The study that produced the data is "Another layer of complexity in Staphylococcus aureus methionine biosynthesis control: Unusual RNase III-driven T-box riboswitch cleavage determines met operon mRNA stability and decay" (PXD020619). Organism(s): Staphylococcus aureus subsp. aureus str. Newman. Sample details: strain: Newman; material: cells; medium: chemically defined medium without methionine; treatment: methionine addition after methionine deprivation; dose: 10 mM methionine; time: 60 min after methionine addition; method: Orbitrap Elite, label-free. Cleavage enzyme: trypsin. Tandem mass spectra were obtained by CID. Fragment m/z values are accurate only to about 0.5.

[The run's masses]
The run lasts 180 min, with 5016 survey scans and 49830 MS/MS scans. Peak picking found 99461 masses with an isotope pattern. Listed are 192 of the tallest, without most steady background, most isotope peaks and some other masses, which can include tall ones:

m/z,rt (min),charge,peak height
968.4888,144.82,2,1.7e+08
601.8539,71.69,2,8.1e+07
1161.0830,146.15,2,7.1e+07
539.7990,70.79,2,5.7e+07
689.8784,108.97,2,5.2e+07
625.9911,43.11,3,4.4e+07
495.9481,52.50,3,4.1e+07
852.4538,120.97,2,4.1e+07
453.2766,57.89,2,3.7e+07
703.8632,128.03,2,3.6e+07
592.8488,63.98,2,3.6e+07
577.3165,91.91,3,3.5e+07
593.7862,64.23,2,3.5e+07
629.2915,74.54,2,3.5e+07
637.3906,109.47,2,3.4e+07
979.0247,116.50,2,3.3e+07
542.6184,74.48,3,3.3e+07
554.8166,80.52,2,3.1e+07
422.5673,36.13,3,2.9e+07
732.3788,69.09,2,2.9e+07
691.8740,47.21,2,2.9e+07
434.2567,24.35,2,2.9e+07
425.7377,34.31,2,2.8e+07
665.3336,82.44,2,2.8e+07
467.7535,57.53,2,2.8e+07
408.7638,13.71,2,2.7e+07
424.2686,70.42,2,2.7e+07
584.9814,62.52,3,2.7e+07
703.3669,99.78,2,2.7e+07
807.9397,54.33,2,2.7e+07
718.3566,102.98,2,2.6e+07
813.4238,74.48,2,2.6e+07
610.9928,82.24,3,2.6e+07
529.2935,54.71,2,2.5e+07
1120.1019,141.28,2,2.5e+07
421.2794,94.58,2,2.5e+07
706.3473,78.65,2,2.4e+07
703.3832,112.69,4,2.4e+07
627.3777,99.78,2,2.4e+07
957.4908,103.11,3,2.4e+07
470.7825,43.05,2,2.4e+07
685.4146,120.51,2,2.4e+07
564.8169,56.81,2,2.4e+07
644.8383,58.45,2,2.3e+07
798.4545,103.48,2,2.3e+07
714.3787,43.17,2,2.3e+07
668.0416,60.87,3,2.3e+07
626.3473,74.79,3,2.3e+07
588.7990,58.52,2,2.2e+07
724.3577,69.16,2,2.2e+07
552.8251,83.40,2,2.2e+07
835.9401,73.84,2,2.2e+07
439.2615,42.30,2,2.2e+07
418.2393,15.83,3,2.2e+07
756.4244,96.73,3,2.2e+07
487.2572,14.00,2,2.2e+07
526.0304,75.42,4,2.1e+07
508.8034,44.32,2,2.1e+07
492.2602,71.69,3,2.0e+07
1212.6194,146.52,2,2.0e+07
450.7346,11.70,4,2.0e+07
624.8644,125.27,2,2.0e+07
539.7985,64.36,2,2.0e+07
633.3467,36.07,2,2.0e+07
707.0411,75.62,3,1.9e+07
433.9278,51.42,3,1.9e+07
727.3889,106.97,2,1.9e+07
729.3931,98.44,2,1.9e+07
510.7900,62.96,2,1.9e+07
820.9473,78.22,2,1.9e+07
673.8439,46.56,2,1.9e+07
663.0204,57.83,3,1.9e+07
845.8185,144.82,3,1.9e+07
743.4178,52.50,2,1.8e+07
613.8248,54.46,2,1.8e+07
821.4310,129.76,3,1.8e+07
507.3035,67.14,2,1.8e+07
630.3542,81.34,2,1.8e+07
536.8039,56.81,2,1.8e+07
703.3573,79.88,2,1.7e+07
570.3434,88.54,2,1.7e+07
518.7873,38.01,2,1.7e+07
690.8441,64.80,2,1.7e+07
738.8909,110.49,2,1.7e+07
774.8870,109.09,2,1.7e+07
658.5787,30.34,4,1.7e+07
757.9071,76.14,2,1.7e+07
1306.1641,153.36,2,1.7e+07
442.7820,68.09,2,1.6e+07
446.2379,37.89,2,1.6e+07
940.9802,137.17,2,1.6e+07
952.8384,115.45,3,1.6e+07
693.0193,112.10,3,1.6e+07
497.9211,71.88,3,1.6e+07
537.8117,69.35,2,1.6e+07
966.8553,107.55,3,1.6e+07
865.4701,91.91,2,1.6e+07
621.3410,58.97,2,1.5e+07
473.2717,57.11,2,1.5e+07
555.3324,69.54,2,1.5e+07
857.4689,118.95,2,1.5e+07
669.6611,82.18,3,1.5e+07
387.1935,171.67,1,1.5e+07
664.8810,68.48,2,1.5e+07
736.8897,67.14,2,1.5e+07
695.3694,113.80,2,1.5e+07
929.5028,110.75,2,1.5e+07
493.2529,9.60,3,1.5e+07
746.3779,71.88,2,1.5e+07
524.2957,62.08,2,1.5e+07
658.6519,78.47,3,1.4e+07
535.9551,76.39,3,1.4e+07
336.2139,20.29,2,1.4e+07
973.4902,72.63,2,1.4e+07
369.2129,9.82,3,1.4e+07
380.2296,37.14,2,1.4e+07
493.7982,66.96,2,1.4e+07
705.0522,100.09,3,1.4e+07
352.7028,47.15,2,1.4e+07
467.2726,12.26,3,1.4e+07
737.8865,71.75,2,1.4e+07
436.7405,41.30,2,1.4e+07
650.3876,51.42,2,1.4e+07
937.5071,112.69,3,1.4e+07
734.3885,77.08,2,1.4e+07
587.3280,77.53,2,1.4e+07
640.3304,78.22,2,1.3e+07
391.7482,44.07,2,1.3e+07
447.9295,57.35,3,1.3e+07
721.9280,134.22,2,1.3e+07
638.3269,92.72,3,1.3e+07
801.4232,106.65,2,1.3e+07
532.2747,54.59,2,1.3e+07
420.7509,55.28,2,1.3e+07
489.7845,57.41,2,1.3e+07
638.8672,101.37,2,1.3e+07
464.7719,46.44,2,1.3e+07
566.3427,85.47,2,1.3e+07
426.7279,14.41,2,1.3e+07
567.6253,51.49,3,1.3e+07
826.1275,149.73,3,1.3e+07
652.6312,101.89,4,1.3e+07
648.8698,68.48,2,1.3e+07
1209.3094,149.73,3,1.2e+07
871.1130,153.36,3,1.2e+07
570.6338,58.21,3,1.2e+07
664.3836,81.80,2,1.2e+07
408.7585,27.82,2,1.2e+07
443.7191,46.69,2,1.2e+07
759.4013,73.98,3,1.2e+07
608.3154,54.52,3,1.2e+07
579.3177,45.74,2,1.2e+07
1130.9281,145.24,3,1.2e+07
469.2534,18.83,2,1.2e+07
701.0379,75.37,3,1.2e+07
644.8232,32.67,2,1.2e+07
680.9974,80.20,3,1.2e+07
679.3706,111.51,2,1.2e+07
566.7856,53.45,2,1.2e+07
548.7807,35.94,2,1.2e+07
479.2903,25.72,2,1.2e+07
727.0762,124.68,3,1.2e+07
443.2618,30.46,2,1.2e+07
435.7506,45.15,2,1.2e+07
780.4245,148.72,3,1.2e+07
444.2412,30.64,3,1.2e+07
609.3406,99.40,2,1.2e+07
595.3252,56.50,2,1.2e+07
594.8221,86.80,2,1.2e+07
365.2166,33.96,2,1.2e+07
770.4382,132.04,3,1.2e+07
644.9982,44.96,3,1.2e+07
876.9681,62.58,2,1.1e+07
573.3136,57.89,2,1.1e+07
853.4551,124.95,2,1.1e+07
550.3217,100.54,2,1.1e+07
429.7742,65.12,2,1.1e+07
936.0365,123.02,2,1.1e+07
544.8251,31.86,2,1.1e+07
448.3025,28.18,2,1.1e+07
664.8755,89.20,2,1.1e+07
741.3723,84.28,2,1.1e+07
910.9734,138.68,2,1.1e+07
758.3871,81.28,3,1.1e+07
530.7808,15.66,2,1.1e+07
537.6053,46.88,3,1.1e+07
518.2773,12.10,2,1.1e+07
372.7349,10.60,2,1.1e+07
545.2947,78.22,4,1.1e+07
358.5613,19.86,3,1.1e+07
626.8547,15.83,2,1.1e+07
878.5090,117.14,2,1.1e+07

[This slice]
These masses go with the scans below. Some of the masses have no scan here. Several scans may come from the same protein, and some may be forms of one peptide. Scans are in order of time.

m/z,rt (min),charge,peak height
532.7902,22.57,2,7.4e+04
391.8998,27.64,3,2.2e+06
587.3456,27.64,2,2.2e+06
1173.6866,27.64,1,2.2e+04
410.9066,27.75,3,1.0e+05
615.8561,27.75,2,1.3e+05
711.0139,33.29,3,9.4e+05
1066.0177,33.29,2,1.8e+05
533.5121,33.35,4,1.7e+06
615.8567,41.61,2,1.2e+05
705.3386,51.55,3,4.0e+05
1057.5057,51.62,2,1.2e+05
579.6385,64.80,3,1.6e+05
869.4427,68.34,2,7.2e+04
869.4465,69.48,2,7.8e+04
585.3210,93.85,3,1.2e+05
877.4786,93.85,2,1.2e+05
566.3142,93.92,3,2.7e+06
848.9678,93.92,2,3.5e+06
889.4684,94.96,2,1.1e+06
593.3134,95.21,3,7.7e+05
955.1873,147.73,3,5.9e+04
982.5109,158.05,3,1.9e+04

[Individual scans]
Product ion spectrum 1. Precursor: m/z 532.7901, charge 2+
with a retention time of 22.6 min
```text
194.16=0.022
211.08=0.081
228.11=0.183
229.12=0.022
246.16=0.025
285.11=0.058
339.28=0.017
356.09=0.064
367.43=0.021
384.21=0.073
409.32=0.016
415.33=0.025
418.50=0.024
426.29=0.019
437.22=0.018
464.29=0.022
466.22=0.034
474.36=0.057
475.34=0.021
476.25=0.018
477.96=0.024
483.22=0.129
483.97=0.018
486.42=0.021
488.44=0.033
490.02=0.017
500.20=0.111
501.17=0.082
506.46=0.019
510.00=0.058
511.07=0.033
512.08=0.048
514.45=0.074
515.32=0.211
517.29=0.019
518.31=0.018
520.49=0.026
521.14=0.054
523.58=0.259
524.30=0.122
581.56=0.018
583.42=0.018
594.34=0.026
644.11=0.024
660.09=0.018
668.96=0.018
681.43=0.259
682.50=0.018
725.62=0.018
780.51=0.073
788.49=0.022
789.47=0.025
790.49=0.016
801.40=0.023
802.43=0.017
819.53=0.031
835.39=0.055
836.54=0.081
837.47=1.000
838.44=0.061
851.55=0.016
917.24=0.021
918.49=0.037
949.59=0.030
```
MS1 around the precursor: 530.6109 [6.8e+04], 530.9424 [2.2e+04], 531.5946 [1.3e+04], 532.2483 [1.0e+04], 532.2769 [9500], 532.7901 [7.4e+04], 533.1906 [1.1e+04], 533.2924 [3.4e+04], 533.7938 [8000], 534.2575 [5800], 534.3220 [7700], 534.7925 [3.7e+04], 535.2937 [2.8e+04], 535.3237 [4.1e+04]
Labelled peaks: 246.16: y2, 466.22: y4, 594.34: y5, 681.43: y6, 780.51: y7, 837.47: y8, 483.22: y9++, 228.11: b2, 285.11: b3, 384.21: b4, 918.49: b9, 211.08: b2-NH3, 801.40: b8-H2O, 523.58: precursor-H2O++, 682.50: y6 isotope, 838.44: y8 isotope
Matches:
1. VQGVSQGYVK, probability 99%
Protein: Large ribosomal subunit protein uL6 (rplF, A6QJ77)

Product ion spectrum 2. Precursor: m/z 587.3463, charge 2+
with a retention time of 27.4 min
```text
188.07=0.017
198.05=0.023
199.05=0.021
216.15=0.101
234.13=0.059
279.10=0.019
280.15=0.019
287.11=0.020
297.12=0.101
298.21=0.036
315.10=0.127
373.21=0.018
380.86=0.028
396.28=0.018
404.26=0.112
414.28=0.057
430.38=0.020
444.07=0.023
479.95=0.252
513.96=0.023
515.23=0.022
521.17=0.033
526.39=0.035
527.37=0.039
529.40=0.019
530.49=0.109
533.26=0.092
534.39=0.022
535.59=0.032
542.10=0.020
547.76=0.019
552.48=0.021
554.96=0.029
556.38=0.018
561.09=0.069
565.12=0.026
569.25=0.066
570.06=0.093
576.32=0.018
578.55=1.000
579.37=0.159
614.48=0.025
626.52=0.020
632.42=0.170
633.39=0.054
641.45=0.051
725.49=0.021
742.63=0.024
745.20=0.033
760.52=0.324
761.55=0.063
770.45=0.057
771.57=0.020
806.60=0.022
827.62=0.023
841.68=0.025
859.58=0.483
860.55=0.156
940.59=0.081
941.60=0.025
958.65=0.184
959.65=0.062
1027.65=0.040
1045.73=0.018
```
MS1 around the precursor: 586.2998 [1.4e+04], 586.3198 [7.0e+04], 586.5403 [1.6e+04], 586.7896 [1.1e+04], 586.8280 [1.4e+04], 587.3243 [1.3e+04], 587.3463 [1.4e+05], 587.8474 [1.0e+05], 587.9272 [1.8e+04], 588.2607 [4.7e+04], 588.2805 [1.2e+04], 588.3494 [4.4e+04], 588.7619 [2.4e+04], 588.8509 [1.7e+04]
Labelled peaks: 234.13: y2, 404.26: y4, 533.26: y5, 632.42: y6, 760.52: y7, 380.86: y7++, 859.58: y8, 430.38: y8++, 958.65: y9, 479.95: y9++, 530.49: y10++, 216.15: b2, 315.10: b3, 414.28: b4, 641.45: b6, 770.45: b7, 827.62: b8, 940.59: b9, 1027.65: b10, 515.23: y5-H2O, 614.48: y6-H2O, 198.05: b2-H2O, 297.12: b3-H2O, 396.28: b4-H2O, 578.55: precursor-H2O++, 534.39: y5 isotope, 633.39: y6 isotope, 761.55: y7 isotope, 771.57: b7 isotope, 860.55: y8 isotope, 959.65: y9 isotope
Matches:
1. NTVVKVEGISK, probability 99%
Protein: Large ribosomal subunit protein uL6 (rplF, A6QJ77)

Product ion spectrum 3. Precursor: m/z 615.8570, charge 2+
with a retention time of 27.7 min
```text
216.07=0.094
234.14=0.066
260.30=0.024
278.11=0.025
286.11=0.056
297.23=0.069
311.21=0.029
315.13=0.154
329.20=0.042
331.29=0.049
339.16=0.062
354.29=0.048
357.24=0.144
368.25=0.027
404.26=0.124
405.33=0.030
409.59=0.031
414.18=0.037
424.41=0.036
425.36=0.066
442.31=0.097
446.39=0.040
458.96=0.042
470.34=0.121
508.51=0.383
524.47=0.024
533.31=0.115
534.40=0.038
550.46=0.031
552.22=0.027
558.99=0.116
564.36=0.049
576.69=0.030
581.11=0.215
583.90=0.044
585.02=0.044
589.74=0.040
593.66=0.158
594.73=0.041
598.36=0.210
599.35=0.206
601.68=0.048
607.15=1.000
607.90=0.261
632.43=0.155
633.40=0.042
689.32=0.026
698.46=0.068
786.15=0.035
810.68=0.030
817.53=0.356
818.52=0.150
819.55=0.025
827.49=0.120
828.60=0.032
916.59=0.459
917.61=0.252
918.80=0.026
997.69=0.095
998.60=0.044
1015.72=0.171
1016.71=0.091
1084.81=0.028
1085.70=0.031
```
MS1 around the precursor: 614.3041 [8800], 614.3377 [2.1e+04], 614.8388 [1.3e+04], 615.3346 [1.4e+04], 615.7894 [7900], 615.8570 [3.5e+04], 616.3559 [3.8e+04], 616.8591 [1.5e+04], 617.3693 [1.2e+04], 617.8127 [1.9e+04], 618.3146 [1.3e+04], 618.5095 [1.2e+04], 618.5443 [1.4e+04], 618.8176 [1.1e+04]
Against scan 2, the neutral mass is about 57.02 Da heavier. Recurring here: scan 2's b2, b3, b4, y2, y4, y5 and y6. Shifted by that mass: scan 2's b6 to 698.46, b7 to 827.49, b9 to 997.69, y7 to 817.53, y8 to 916.59.
Labelled peaks: 234.14: y2, 404.26: y4, 533.31: y5, 632.43: y6, 817.53: y7, 916.59: y8, 458.96: y8++, 1015.72: y9, 508.51: y9++, 558.99: y10++, 216.07: b2, 315.13: b3, 414.18: b4, 698.46: b6, 827.49: b7, 997.69: b9, 329.20: y3-H2O, 297.23: b3-H2O, 607.15: precursor-H2O++, 405.33: y4 isotope, 534.40: y5 isotope, 633.40: y6 isotope, 818.52: y7 isotope, 828.60: b7 isotope, 917.61: y8 isotope, 1016.71: y9 isotope
Matches:
1. NTVVK(cam)VEGISK, probability 90%
Protein: Large ribosomal subunit protein uL6 (rplF, A6QJ77)

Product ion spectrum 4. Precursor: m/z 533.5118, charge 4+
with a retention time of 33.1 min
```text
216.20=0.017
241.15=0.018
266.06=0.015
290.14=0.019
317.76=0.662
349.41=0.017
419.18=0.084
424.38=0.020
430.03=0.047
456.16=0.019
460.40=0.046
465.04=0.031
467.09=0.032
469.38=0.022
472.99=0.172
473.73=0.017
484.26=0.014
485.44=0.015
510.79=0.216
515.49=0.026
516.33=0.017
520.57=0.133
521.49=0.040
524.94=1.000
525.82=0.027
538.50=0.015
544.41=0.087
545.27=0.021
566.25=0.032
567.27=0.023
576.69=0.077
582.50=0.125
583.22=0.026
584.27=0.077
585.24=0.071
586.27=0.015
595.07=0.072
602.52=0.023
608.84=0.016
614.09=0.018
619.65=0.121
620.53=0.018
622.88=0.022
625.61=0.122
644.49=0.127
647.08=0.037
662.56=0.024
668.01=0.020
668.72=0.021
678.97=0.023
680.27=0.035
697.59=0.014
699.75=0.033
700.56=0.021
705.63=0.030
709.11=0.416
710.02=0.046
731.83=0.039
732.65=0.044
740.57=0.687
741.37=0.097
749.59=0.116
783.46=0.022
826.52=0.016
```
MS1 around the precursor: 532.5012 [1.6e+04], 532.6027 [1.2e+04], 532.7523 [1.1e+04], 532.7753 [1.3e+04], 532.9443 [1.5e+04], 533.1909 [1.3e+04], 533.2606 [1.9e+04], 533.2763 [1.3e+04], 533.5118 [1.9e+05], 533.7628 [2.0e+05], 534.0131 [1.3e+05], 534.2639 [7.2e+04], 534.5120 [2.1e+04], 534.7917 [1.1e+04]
Labelled peaks: 419.18: y3, 317.76: y5++, 595.07: y10++, 644.49: y11++, 709.11: y12++, 510.79: y13+++, 544.41: y14+++, 582.50: y15+++, 625.61: y16+++, 584.27: b5-H2O, 740.57: b13-H2O++, 619.65: y16-H2O+++ or y16-NH3+++, 749.59: b13++ or y6
Matches:
1. QEENTIEVVRPSDSKEDR, probability 99%
Protein: Large ribosomal subunit protein uL6 (rplF, A6QJ77)

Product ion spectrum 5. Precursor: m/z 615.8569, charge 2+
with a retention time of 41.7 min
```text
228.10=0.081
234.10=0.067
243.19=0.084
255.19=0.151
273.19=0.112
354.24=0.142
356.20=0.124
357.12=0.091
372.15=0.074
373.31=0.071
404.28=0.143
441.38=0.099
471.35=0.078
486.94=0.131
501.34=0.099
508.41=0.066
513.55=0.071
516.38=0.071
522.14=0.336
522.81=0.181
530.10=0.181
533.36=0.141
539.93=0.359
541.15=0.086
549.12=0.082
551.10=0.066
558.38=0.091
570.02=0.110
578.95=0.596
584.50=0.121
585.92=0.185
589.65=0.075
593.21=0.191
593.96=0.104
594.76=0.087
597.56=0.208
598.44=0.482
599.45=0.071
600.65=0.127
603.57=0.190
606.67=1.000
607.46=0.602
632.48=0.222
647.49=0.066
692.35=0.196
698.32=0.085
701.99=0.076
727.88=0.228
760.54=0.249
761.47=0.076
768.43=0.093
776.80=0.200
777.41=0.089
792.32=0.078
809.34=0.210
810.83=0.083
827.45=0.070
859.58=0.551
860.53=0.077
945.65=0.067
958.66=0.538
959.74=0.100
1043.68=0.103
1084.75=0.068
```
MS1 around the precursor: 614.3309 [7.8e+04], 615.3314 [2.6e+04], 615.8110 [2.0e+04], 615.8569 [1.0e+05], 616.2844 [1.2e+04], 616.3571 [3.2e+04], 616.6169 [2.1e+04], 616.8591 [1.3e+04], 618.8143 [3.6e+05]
The same precursor as scan 3, but 14 min later. A modification may sit on another residue here, which would move the fragments between the two sites. The peaks in common include scan 3's b7, y2, y4, y5 and y6.
Labelled peaks: 234.10: y2, 404.28: y4, 533.36: y5, 632.48: y6, 760.54: y7, 859.58: y8, 958.66: y9, 273.19: b2, 372.15: b3, 471.35: b4, 599.45: b5, 827.45: b7, 1084.75: b10, 516.38: y5-NH3, 255.19: b2-H2O, 354.24: b3-H2O, 606.67: precursor-H2O++, 761.47: y7 isotope, 860.53: y8 isotope, 959.74: y9 isotope
Matches:
1. (cam)-NTVVKVEGISK, probability 65%
Protein: Large ribosomal subunit protein uL6 (rplF, A6QJ77), if the peptide is right

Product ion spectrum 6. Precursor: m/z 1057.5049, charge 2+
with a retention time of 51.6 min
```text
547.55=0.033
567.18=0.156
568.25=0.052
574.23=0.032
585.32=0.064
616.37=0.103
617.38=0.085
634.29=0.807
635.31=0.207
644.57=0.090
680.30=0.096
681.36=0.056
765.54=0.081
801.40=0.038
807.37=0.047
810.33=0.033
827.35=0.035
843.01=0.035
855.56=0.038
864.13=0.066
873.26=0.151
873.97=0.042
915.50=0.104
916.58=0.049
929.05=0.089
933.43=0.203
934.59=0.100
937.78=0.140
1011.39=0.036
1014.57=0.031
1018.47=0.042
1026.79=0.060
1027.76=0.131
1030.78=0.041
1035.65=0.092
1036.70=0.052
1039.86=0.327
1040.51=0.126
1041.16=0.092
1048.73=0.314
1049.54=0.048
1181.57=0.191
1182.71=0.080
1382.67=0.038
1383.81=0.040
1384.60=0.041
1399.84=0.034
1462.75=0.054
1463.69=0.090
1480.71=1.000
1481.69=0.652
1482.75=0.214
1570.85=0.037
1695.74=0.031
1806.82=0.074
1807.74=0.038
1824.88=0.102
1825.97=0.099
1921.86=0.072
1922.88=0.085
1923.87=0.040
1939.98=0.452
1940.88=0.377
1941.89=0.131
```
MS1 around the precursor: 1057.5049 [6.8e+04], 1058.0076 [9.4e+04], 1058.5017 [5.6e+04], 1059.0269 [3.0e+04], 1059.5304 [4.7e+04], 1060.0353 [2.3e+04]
Labelled peaks: 634.29: y5, 933.43: y8, 644.57: y11++, 765.54: y13++, 873.26: y15++, 937.78: y16++, 585.32: b5, 827.35: b7, 1181.57: b10, 1480.71: b13, 1695.74: b15, 1824.88: b16, 1939.98: b17, 616.37: y5-H2O, 915.50: y8-H2O, 1399.84: y12-NH3, 864.13: y15-H2O++, 567.18: b5-H2O, 680.30: b6-H2O, 810.33: b7-NH3, 1462.75: b13-H2O, 1463.69: b13-NH3, 1806.82: b16-H2O, 1921.86: b17-H2O, 1048.73: precursor-H2O++, 635.31: y5 isotope, 916.58: y8-H2O isotope, 934.59: y8 isotope, 1182.71: b10 isotope, 1481.69: b13 isotope, 1825.97: b16 isotope, 1940.88: b17 isotope
Matches:
1. (pyro)-QEENTIEVVRPSDSKEDR, probability 99%
Protein: Large ribosomal subunit protein uL6 (rplF, A6QJ77)

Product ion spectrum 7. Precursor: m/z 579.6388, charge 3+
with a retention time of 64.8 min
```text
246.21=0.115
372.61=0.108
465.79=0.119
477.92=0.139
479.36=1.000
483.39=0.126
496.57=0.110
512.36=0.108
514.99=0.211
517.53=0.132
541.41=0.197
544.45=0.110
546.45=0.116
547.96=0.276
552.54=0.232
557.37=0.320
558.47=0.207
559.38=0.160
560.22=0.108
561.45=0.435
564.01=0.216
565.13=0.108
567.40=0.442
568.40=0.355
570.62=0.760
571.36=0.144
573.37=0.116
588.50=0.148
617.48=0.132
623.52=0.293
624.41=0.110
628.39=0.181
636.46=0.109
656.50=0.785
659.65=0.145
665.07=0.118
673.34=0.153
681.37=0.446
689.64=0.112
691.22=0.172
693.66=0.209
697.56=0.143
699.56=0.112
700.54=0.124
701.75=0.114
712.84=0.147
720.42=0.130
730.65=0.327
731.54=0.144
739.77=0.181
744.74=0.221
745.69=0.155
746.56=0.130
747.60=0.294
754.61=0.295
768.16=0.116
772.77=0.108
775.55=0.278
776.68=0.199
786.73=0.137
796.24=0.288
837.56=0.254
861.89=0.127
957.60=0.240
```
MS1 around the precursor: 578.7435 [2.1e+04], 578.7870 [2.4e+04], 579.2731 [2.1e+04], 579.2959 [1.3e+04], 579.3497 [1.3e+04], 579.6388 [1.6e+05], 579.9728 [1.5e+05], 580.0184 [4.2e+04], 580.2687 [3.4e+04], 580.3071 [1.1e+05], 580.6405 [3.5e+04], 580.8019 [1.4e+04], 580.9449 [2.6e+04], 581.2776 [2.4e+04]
Against scan 1, this peptide measures about 672.33 Da heavier. Shared peaks include scan 1's y2, y6, y8 and y9++. Moved by the same mass: scan 1's b3 to 957.60 (b9 here).
Labelled peaks: 246.21: y2, 681.37: y6, 837.56: y8, 483.39: y9++, 720.42: y13++, 673.34: b6, 957.60: b9, 479.36: b9++, 636.46: b12++, 665.07: b13++, 796.24: b15++
Matches:
1. ALLNNM(ox)VQGVSQGYVK, probability 99%
Protein: Large ribosomal subunit protein uL6 (rplF, A6QJ77)

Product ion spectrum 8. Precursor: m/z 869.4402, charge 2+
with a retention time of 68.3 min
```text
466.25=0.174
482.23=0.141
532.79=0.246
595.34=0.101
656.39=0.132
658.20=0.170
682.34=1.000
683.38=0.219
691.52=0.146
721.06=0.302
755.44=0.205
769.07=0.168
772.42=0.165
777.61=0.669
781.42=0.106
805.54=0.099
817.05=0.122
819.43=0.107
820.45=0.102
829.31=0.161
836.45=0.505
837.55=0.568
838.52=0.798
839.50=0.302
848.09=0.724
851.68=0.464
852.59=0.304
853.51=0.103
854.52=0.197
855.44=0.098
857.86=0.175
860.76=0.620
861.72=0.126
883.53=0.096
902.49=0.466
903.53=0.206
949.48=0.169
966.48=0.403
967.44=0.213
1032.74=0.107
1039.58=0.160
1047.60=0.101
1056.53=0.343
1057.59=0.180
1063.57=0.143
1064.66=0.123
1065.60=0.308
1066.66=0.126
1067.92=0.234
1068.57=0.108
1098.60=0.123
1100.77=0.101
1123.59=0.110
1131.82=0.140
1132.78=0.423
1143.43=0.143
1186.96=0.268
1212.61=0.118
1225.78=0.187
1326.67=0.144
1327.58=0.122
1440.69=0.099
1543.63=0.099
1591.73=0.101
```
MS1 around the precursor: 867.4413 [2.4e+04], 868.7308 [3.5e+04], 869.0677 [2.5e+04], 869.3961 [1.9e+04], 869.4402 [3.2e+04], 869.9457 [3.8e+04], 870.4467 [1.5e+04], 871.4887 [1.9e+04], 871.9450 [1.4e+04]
Labelled peaks: 466.25: y4, 595.34: y5, 682.34: y6, 781.42: y7, 838.52: y8, 966.48: y9, 1065.60: y10, 1212.61: y11, 1326.67: y12, 1440.69: y13, 721.06: y13++, 777.61: y14++, 772.42: b7, 1056.53: b10, 1591.73: b15, 949.48: y9-NH3, 656.39: b6-NH3, 755.44: b7-NH3, 883.53: b8-NH3, 1039.58: b10-NH3, 860.76: precursor-H2O++, 683.38: y6 isotope, 839.50: y8 isotope, 967.44: y9 isotope, 1057.59: b10 isotope, 1066.66: y10 isotope, 1327.58: y12 isotope
Matches:
1. ALLNNM(ox)VQGVSQ(deam)GYVK, probability 90%
Protein: Large ribosomal subunit protein uL6 (rplF, A6QJ77)

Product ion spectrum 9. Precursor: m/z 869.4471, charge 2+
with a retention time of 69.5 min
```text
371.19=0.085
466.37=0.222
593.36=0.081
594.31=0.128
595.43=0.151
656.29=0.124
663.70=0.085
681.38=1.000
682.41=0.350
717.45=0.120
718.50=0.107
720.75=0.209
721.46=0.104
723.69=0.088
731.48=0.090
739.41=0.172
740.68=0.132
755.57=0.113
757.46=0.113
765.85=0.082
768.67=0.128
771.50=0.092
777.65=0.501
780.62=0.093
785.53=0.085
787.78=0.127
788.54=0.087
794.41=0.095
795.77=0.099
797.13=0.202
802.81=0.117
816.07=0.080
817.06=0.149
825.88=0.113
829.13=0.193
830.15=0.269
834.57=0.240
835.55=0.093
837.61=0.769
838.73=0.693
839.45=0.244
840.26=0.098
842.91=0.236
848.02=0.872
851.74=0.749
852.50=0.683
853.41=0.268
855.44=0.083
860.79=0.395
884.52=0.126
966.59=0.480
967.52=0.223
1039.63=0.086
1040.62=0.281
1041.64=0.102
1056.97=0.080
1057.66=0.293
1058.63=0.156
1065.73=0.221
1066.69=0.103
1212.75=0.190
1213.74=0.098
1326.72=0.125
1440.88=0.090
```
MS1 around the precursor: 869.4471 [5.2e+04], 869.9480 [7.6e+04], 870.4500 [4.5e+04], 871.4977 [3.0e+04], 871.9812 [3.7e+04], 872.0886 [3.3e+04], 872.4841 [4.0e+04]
The same precursor as scan 8. A modification may sit on another residue here, which would move the fragments between the two sites. Shared peaks include scan 8's y4, y9, y10, y11, y12, y13 and y14++.
Labelled peaks: 466.37: y4, 594.31: y5, 681.38: y6, 780.62: y7, 837.61: y8, 966.59: y9, 1065.73: y10, 1212.75: y11, 1326.72: y12, 1440.88: y13, 777.65: y14++, 1057.66: b10, 755.57: b7-NH3, 884.52: b8-NH3, 1039.63: b10-H2O, 1040.62: b10-NH3, 860.79: precursor-H2O++, 682.41: y6 isotope, 967.52: y9 isotope, 1041.64: b10-NH3 isotope, 1058.63: b10 isotope, 1066.69: y10 isotope, 1213.74: y11 isotope
Matches:
1. ALLNNM(ox)VQ(deam)GVSQGYVK, probability 98%
Protein: Large ribosomal subunit protein uL6 (rplF, A6QJ77)

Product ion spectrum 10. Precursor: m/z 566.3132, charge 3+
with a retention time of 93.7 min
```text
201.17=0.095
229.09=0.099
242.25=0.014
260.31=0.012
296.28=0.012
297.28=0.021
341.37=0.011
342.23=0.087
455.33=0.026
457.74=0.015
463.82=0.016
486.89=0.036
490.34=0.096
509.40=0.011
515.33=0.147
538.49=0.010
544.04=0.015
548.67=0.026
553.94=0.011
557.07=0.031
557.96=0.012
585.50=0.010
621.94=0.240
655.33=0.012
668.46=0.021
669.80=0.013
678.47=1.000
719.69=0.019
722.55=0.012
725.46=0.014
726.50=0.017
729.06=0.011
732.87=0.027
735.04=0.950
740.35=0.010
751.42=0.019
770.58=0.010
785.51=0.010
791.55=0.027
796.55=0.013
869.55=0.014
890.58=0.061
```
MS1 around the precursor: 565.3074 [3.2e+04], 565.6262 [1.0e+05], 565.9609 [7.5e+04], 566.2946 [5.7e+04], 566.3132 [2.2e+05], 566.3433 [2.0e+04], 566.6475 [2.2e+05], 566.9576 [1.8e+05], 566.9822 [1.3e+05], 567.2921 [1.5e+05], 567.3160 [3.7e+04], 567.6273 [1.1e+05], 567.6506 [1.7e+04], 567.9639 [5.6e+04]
Labelled peaks: 486.89: y8++, 515.33: y9++, 621.94: y11++, 678.47: y12++, 735.04: y13++, 490.34: y13+++, 229.09: b2, 342.23: b3, 455.33: b4, 668.46: b6, 725.46: b7, 557.07: b10++, 201.17: a2
Matches:
1. DLILNVGYSHPVEIK, probability 99%
Protein: Large ribosomal subunit protein uL6 (rplF, A6QJ77)

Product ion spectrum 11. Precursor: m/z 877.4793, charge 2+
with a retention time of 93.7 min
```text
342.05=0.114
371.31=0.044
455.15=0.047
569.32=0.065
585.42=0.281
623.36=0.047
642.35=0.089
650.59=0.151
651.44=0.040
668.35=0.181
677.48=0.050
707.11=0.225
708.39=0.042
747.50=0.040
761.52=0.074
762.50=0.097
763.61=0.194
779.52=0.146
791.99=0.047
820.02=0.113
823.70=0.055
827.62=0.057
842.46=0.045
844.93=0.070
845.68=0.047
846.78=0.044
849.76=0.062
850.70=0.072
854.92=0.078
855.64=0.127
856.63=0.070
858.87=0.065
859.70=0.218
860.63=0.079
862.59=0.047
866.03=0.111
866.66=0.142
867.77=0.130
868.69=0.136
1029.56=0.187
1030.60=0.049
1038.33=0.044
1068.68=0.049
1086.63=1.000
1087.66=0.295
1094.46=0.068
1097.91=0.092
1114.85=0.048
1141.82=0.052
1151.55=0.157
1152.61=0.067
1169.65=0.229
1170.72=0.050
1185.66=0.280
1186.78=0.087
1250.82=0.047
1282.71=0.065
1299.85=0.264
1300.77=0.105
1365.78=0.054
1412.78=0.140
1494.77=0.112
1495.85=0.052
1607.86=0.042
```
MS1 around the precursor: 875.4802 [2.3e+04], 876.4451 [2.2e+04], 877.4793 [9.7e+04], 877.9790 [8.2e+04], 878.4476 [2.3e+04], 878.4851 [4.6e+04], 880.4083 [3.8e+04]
Against scan 10, this peptide measures about 57.03 Da heavier. Shared peaks include that scan's b6. Moved by the same mass, divided by the ion's charge: that scan's y11++ to 650.59, y12++ to 707.11, y13++ to 763.61.
Labelled peaks: 585.42: y5, 779.52: y6, 866.66: y7, 1029.56: y8, 1086.63: y9, 1185.66: y10, 1299.85: y11, 650.59: y11++, 1412.78: y12, 707.11: y12++, 763.61: y13++, 820.02: y14++, 569.32: b5, 668.35: b6, 1169.65: b10, 1365.78: b12, 1494.77: b13, 1607.86: b14, 371.31: y3-H2O, 761.52: y6-H2O, 762.50: y6-NH3, 1068.68: y9-H2O, 1282.71: y11-NH3, 708.39: b7-NH3, 1151.55: b10-H2O, 868.69: precursor-H2O++, 1030.60: y8 isotope, 1087.66: y9 isotope, 1170.72: b10 isotope, 1186.78: y10 isotope, 1300.77: y11 isotope, 1495.85: b13 isotope
Matches:
1. DLILNVGYSH(cam)PVEIK, probability 90%
Protein: Large ribosomal subunit protein uL6 (rplF, A6QJ77)

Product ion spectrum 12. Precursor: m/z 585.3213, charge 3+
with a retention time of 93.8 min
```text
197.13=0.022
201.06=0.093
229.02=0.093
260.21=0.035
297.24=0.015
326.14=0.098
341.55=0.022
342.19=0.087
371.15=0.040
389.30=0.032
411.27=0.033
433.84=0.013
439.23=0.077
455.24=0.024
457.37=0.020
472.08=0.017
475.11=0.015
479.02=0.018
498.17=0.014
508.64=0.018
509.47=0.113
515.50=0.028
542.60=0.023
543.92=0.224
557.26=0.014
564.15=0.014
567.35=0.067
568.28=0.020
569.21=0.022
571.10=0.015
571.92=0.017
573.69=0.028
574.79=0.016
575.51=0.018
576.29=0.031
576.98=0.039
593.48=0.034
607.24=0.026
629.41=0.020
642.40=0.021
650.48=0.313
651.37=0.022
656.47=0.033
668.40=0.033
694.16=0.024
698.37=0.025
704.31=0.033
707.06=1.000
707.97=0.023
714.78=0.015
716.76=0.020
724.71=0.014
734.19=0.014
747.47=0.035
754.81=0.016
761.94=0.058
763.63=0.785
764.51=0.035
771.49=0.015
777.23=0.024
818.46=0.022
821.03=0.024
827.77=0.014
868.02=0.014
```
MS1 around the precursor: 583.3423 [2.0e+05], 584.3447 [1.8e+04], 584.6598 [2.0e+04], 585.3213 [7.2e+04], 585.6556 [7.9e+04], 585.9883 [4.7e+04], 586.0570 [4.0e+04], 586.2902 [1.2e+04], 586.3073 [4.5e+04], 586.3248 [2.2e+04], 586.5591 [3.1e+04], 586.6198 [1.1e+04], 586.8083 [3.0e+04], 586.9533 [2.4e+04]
Labelled peaks: no ion series assigned
Matches: no reliable match

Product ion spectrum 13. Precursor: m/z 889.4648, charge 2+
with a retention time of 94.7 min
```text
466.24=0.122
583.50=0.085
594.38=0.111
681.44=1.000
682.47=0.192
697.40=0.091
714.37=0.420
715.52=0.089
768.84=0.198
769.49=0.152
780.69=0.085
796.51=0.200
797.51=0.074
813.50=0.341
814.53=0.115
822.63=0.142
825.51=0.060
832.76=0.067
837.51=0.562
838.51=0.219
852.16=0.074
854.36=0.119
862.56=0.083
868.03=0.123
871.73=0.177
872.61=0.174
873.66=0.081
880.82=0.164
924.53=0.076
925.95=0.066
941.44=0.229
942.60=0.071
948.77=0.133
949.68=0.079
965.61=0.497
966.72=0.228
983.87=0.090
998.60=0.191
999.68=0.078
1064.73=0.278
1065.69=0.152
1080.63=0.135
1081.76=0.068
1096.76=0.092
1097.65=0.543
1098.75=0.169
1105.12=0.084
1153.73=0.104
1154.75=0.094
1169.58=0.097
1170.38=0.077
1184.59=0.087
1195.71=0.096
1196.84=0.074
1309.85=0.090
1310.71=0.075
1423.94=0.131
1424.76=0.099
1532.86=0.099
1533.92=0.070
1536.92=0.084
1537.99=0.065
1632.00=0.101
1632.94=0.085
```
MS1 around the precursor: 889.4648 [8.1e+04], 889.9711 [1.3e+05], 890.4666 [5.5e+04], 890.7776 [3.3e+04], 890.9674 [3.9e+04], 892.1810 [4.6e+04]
Against scan 7, this peptide measures about 41.02 Da heavier. Shared peaks include scan 7's y6 and y8. Shifted by that mass: that scan's b6 to 714.37, b9 to 998.60.
Labelled peaks: 466.24: y4, 594.38: y5, 681.44: y6, 837.51: y8, 965.61: y9, 1064.73: y10, 1195.71: y11, 1309.85: y12, 1536.92: y14, 825.51: y15++, 583.50: b5, 714.37: b6, 813.50: b7, 941.44: b8, 998.60: b9, 1097.65: b10, 1184.59: b11, 1532.86: b14, 697.40: b6-NH3, 796.51: b7-NH3, 924.53: b8-NH3, 1080.63: b10-NH3, 1632.00: b15 or y15-H2O, 880.82: precursor-H2O++, 682.47: y6 isotope, 715.52: b6 isotope, 797.51: b7-NH3 isotope, 814.53: b7 isotope, 838.51: y8 isotope, 942.60: b8 isotope, 966.72: y9 isotope, 999.68: b9 isotope, 1065.69: y10 isotope, 1081.76: b10-NH3 isotope, 1098.75: b10 isotope, 1196.84: y11 isotope, 1310.71: y12 isotope, 1533.92: b14 isotope, 1537.99: y14 isotope
Matches:
1. (cam)-ALLNNMVQGVSQGYVK, probability 75%
Protein: Large ribosomal subunit protein uL6 (rplF, A6QJ77), if the peptide is right

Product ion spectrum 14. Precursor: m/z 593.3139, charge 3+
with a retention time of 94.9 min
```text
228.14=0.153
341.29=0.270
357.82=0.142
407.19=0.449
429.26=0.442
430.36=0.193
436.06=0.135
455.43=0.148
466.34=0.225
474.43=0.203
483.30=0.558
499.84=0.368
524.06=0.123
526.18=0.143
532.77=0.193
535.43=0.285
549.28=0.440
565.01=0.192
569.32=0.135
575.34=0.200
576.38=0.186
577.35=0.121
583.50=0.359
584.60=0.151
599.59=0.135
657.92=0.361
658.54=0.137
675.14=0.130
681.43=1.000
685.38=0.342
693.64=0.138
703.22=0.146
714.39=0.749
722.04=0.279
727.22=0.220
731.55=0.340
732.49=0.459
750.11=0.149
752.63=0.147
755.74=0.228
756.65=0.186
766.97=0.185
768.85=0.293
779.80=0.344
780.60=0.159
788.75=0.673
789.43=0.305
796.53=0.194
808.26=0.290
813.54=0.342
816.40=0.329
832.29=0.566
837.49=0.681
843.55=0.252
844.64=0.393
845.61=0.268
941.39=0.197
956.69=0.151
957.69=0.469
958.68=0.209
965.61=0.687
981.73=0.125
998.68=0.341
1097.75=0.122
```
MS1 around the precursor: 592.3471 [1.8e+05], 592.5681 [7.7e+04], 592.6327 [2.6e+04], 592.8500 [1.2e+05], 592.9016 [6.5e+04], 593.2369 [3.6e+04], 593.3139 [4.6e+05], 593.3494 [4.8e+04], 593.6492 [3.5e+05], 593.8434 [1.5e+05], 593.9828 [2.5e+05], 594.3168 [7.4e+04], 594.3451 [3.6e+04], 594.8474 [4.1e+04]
Compared with scan 7, the neutral mass is about 41.03 Da heavier. Shared peaks include scan 7's y6, y8 and y9++. Shifted by that mass, divided by the ion's charge: that scan's b6 to 714.39, b9 to 998.68, b9++ to 499.84, b13++ to 685.38, b15++ to 816.40.
Labelled peaks: 466.34: y4, 681.43: y6, 341.29: y6++, 837.49: y8, 965.61: y9, 483.30: y9++, 532.77: y10++, 768.85: y14++, 583.50: b5, 714.39: b6, 813.54: b7, 998.68: b9, 499.84: b9++, 1097.75: b10, 549.28: b10++, 685.38: b13++, 766.97: b14++, 816.40: b15++, 524.06: y10-H2O++, 796.53: b7-NH3, 584.60: b5 isotope
Matches:
1. (cam)-ALLNNMVQGVSQGYVK, probability 60%
Protein: Large ribosomal subunit protein uL6 (rplF, A6QJ77), if the peptide is right

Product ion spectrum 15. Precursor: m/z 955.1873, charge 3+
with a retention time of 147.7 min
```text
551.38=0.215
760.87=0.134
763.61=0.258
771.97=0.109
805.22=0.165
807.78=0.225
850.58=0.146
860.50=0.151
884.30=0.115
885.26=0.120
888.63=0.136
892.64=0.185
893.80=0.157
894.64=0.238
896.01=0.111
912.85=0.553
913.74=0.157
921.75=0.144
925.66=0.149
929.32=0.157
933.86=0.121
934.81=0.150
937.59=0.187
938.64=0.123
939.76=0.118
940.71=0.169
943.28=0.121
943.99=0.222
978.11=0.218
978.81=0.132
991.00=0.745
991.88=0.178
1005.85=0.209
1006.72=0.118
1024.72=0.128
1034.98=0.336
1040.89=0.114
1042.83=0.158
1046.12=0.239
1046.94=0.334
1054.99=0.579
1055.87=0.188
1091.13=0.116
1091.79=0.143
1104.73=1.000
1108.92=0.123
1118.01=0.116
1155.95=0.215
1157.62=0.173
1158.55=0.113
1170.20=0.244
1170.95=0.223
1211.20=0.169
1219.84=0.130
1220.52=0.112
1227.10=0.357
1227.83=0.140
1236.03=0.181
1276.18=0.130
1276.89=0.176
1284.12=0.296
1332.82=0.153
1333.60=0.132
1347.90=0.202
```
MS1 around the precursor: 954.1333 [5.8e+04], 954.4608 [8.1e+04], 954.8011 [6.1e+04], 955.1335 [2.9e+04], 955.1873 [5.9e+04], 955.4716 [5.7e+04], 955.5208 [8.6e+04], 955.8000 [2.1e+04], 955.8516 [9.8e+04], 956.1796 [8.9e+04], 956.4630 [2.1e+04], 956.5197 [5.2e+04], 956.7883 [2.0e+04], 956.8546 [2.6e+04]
Labelled peaks: 551.38: y5, 763.61: y7, 892.64: y8, 1005.85: y9, 1104.73: y10, 805.22: y14++, 912.85: y16++, 991.00: y18++, 1054.99: y19++, 1227.10: y22++, 1006.72: y9 isotope
Matches:
1. ALLNNMVQGVSQGYVK(cam)VLELVGVGYR, probability 35%
Protein: Large ribosomal subunit protein uL6 (rplF, A6QJ77), if the peptide is right

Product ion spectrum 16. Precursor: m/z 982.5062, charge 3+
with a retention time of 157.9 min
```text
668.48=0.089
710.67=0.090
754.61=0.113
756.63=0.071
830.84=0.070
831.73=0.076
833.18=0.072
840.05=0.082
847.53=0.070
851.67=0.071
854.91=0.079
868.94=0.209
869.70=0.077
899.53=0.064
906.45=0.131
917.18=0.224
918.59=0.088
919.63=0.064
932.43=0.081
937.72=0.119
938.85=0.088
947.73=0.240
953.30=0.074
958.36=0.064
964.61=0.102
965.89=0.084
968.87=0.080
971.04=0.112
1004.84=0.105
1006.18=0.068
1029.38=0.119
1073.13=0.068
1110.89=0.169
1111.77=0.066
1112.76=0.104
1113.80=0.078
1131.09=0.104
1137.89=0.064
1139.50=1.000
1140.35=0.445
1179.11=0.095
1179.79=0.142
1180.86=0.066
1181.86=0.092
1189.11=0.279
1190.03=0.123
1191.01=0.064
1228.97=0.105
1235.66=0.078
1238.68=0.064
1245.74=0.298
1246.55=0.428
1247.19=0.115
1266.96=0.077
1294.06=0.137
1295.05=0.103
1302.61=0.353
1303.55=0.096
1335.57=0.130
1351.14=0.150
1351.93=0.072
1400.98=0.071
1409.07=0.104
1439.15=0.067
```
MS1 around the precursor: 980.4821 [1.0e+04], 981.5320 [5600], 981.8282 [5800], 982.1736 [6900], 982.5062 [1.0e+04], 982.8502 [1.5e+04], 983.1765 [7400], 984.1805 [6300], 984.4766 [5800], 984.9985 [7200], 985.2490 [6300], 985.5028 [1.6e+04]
Compared with scan 11, this peptide measures about 1191.55 Da heavier. Shared peaks include scan 11's b6. Shifted by that mass, divided by the ion's charge: that scan's y11++ to 1246.55 (y22++ here), y12++ to 1302.61 (y23++ here).
Labelled peaks: 1029.38: y18++, 1139.50: y20++, 1189.11: y21++, 1246.55: y22++, 1302.61: y23++, 668.48: b6, 1112.76: b10, 840.05: b15++, 1004.84: b18++, 1335.57: b24++, 868.94: y15++ or y23+++, 1113.80: b10 isotope
Matches:
1. DLILNVGYSHPVEIKAEEN(deam)ITFSVEK, probability 70%
Protein: Large ribosomal subunit protein uL6 (rplF, A6QJ77), if the peptide is right

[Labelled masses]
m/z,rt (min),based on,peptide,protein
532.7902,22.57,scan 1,VQGVSQGYVK,rplF
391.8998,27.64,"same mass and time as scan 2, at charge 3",NTVVKVEGISK,rplF
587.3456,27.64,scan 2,NTVVKVEGISK,rplF
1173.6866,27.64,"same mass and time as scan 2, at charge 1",NTVVKVEGISK,rplF
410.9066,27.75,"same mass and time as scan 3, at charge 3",NTVVK(cam)VEGISK,rplF
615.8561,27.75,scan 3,NTVVK(cam)VEGISK,rplF
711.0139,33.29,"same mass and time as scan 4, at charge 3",QEENTIEVVRPSDSKEDR,rplF
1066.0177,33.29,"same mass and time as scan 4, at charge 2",QEENTIEVVRPSDSKEDR,rplF
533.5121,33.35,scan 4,QEENTIEVVRPSDSKEDR,rplF
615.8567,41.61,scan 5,(cam)-NTVVKVEGISK (uncertain),"rplF, if the peptide is right"
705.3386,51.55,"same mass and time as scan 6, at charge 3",(pyro)-QEENTIEVVRPSDSKEDR,rplF
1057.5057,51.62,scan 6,(pyro)-QEENTIEVVRPSDSKEDR,rplF
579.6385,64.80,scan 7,ALLNNM(ox)VQGVSQGYVK,rplF
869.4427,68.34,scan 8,ALLNNM(ox)VQGVSQ(deam)GYVK,rplF
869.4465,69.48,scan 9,ALLNNM(ox)VQ(deam)GVSQGYVK,rplF
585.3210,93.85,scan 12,unlabelled,-
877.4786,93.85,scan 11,DLILNVGYSH(cam)PVEIK,rplF
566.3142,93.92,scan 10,DLILNVGYSHPVEIK,rplF
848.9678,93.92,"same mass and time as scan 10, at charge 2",DLILNVGYSHPVEIK,rplF
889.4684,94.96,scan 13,(cam)-ALLNNMVQGVSQGYVK (uncertain),"rplF, if the peptide is right"
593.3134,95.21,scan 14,(cam)-ALLNNMVQGVSQGYVK (uncertain),"rplF, if the peptide is right"
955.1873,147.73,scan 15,ALLNNMVQGVSQGYVK(cam)VLELVGVGYR (only a guess),"rplF, if the peptide is right"
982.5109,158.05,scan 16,DLILNVGYSHPVEIKAEEN(deam)ITFSVEK (uncertain),"rplF, if the peptide is right"

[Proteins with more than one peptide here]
- Scans 1, 2, 3, 4, 6, 7, 8, 9, 10 and 11: 5 peptides of Large ribosomal subunit protein uL6 (rplF, A6QJ77). These scans cover residues 45-62, 70-85, 102-116 and 128-138 of its 178 residues. Scans 5, 13, 14, 15 and 16 may belong here too.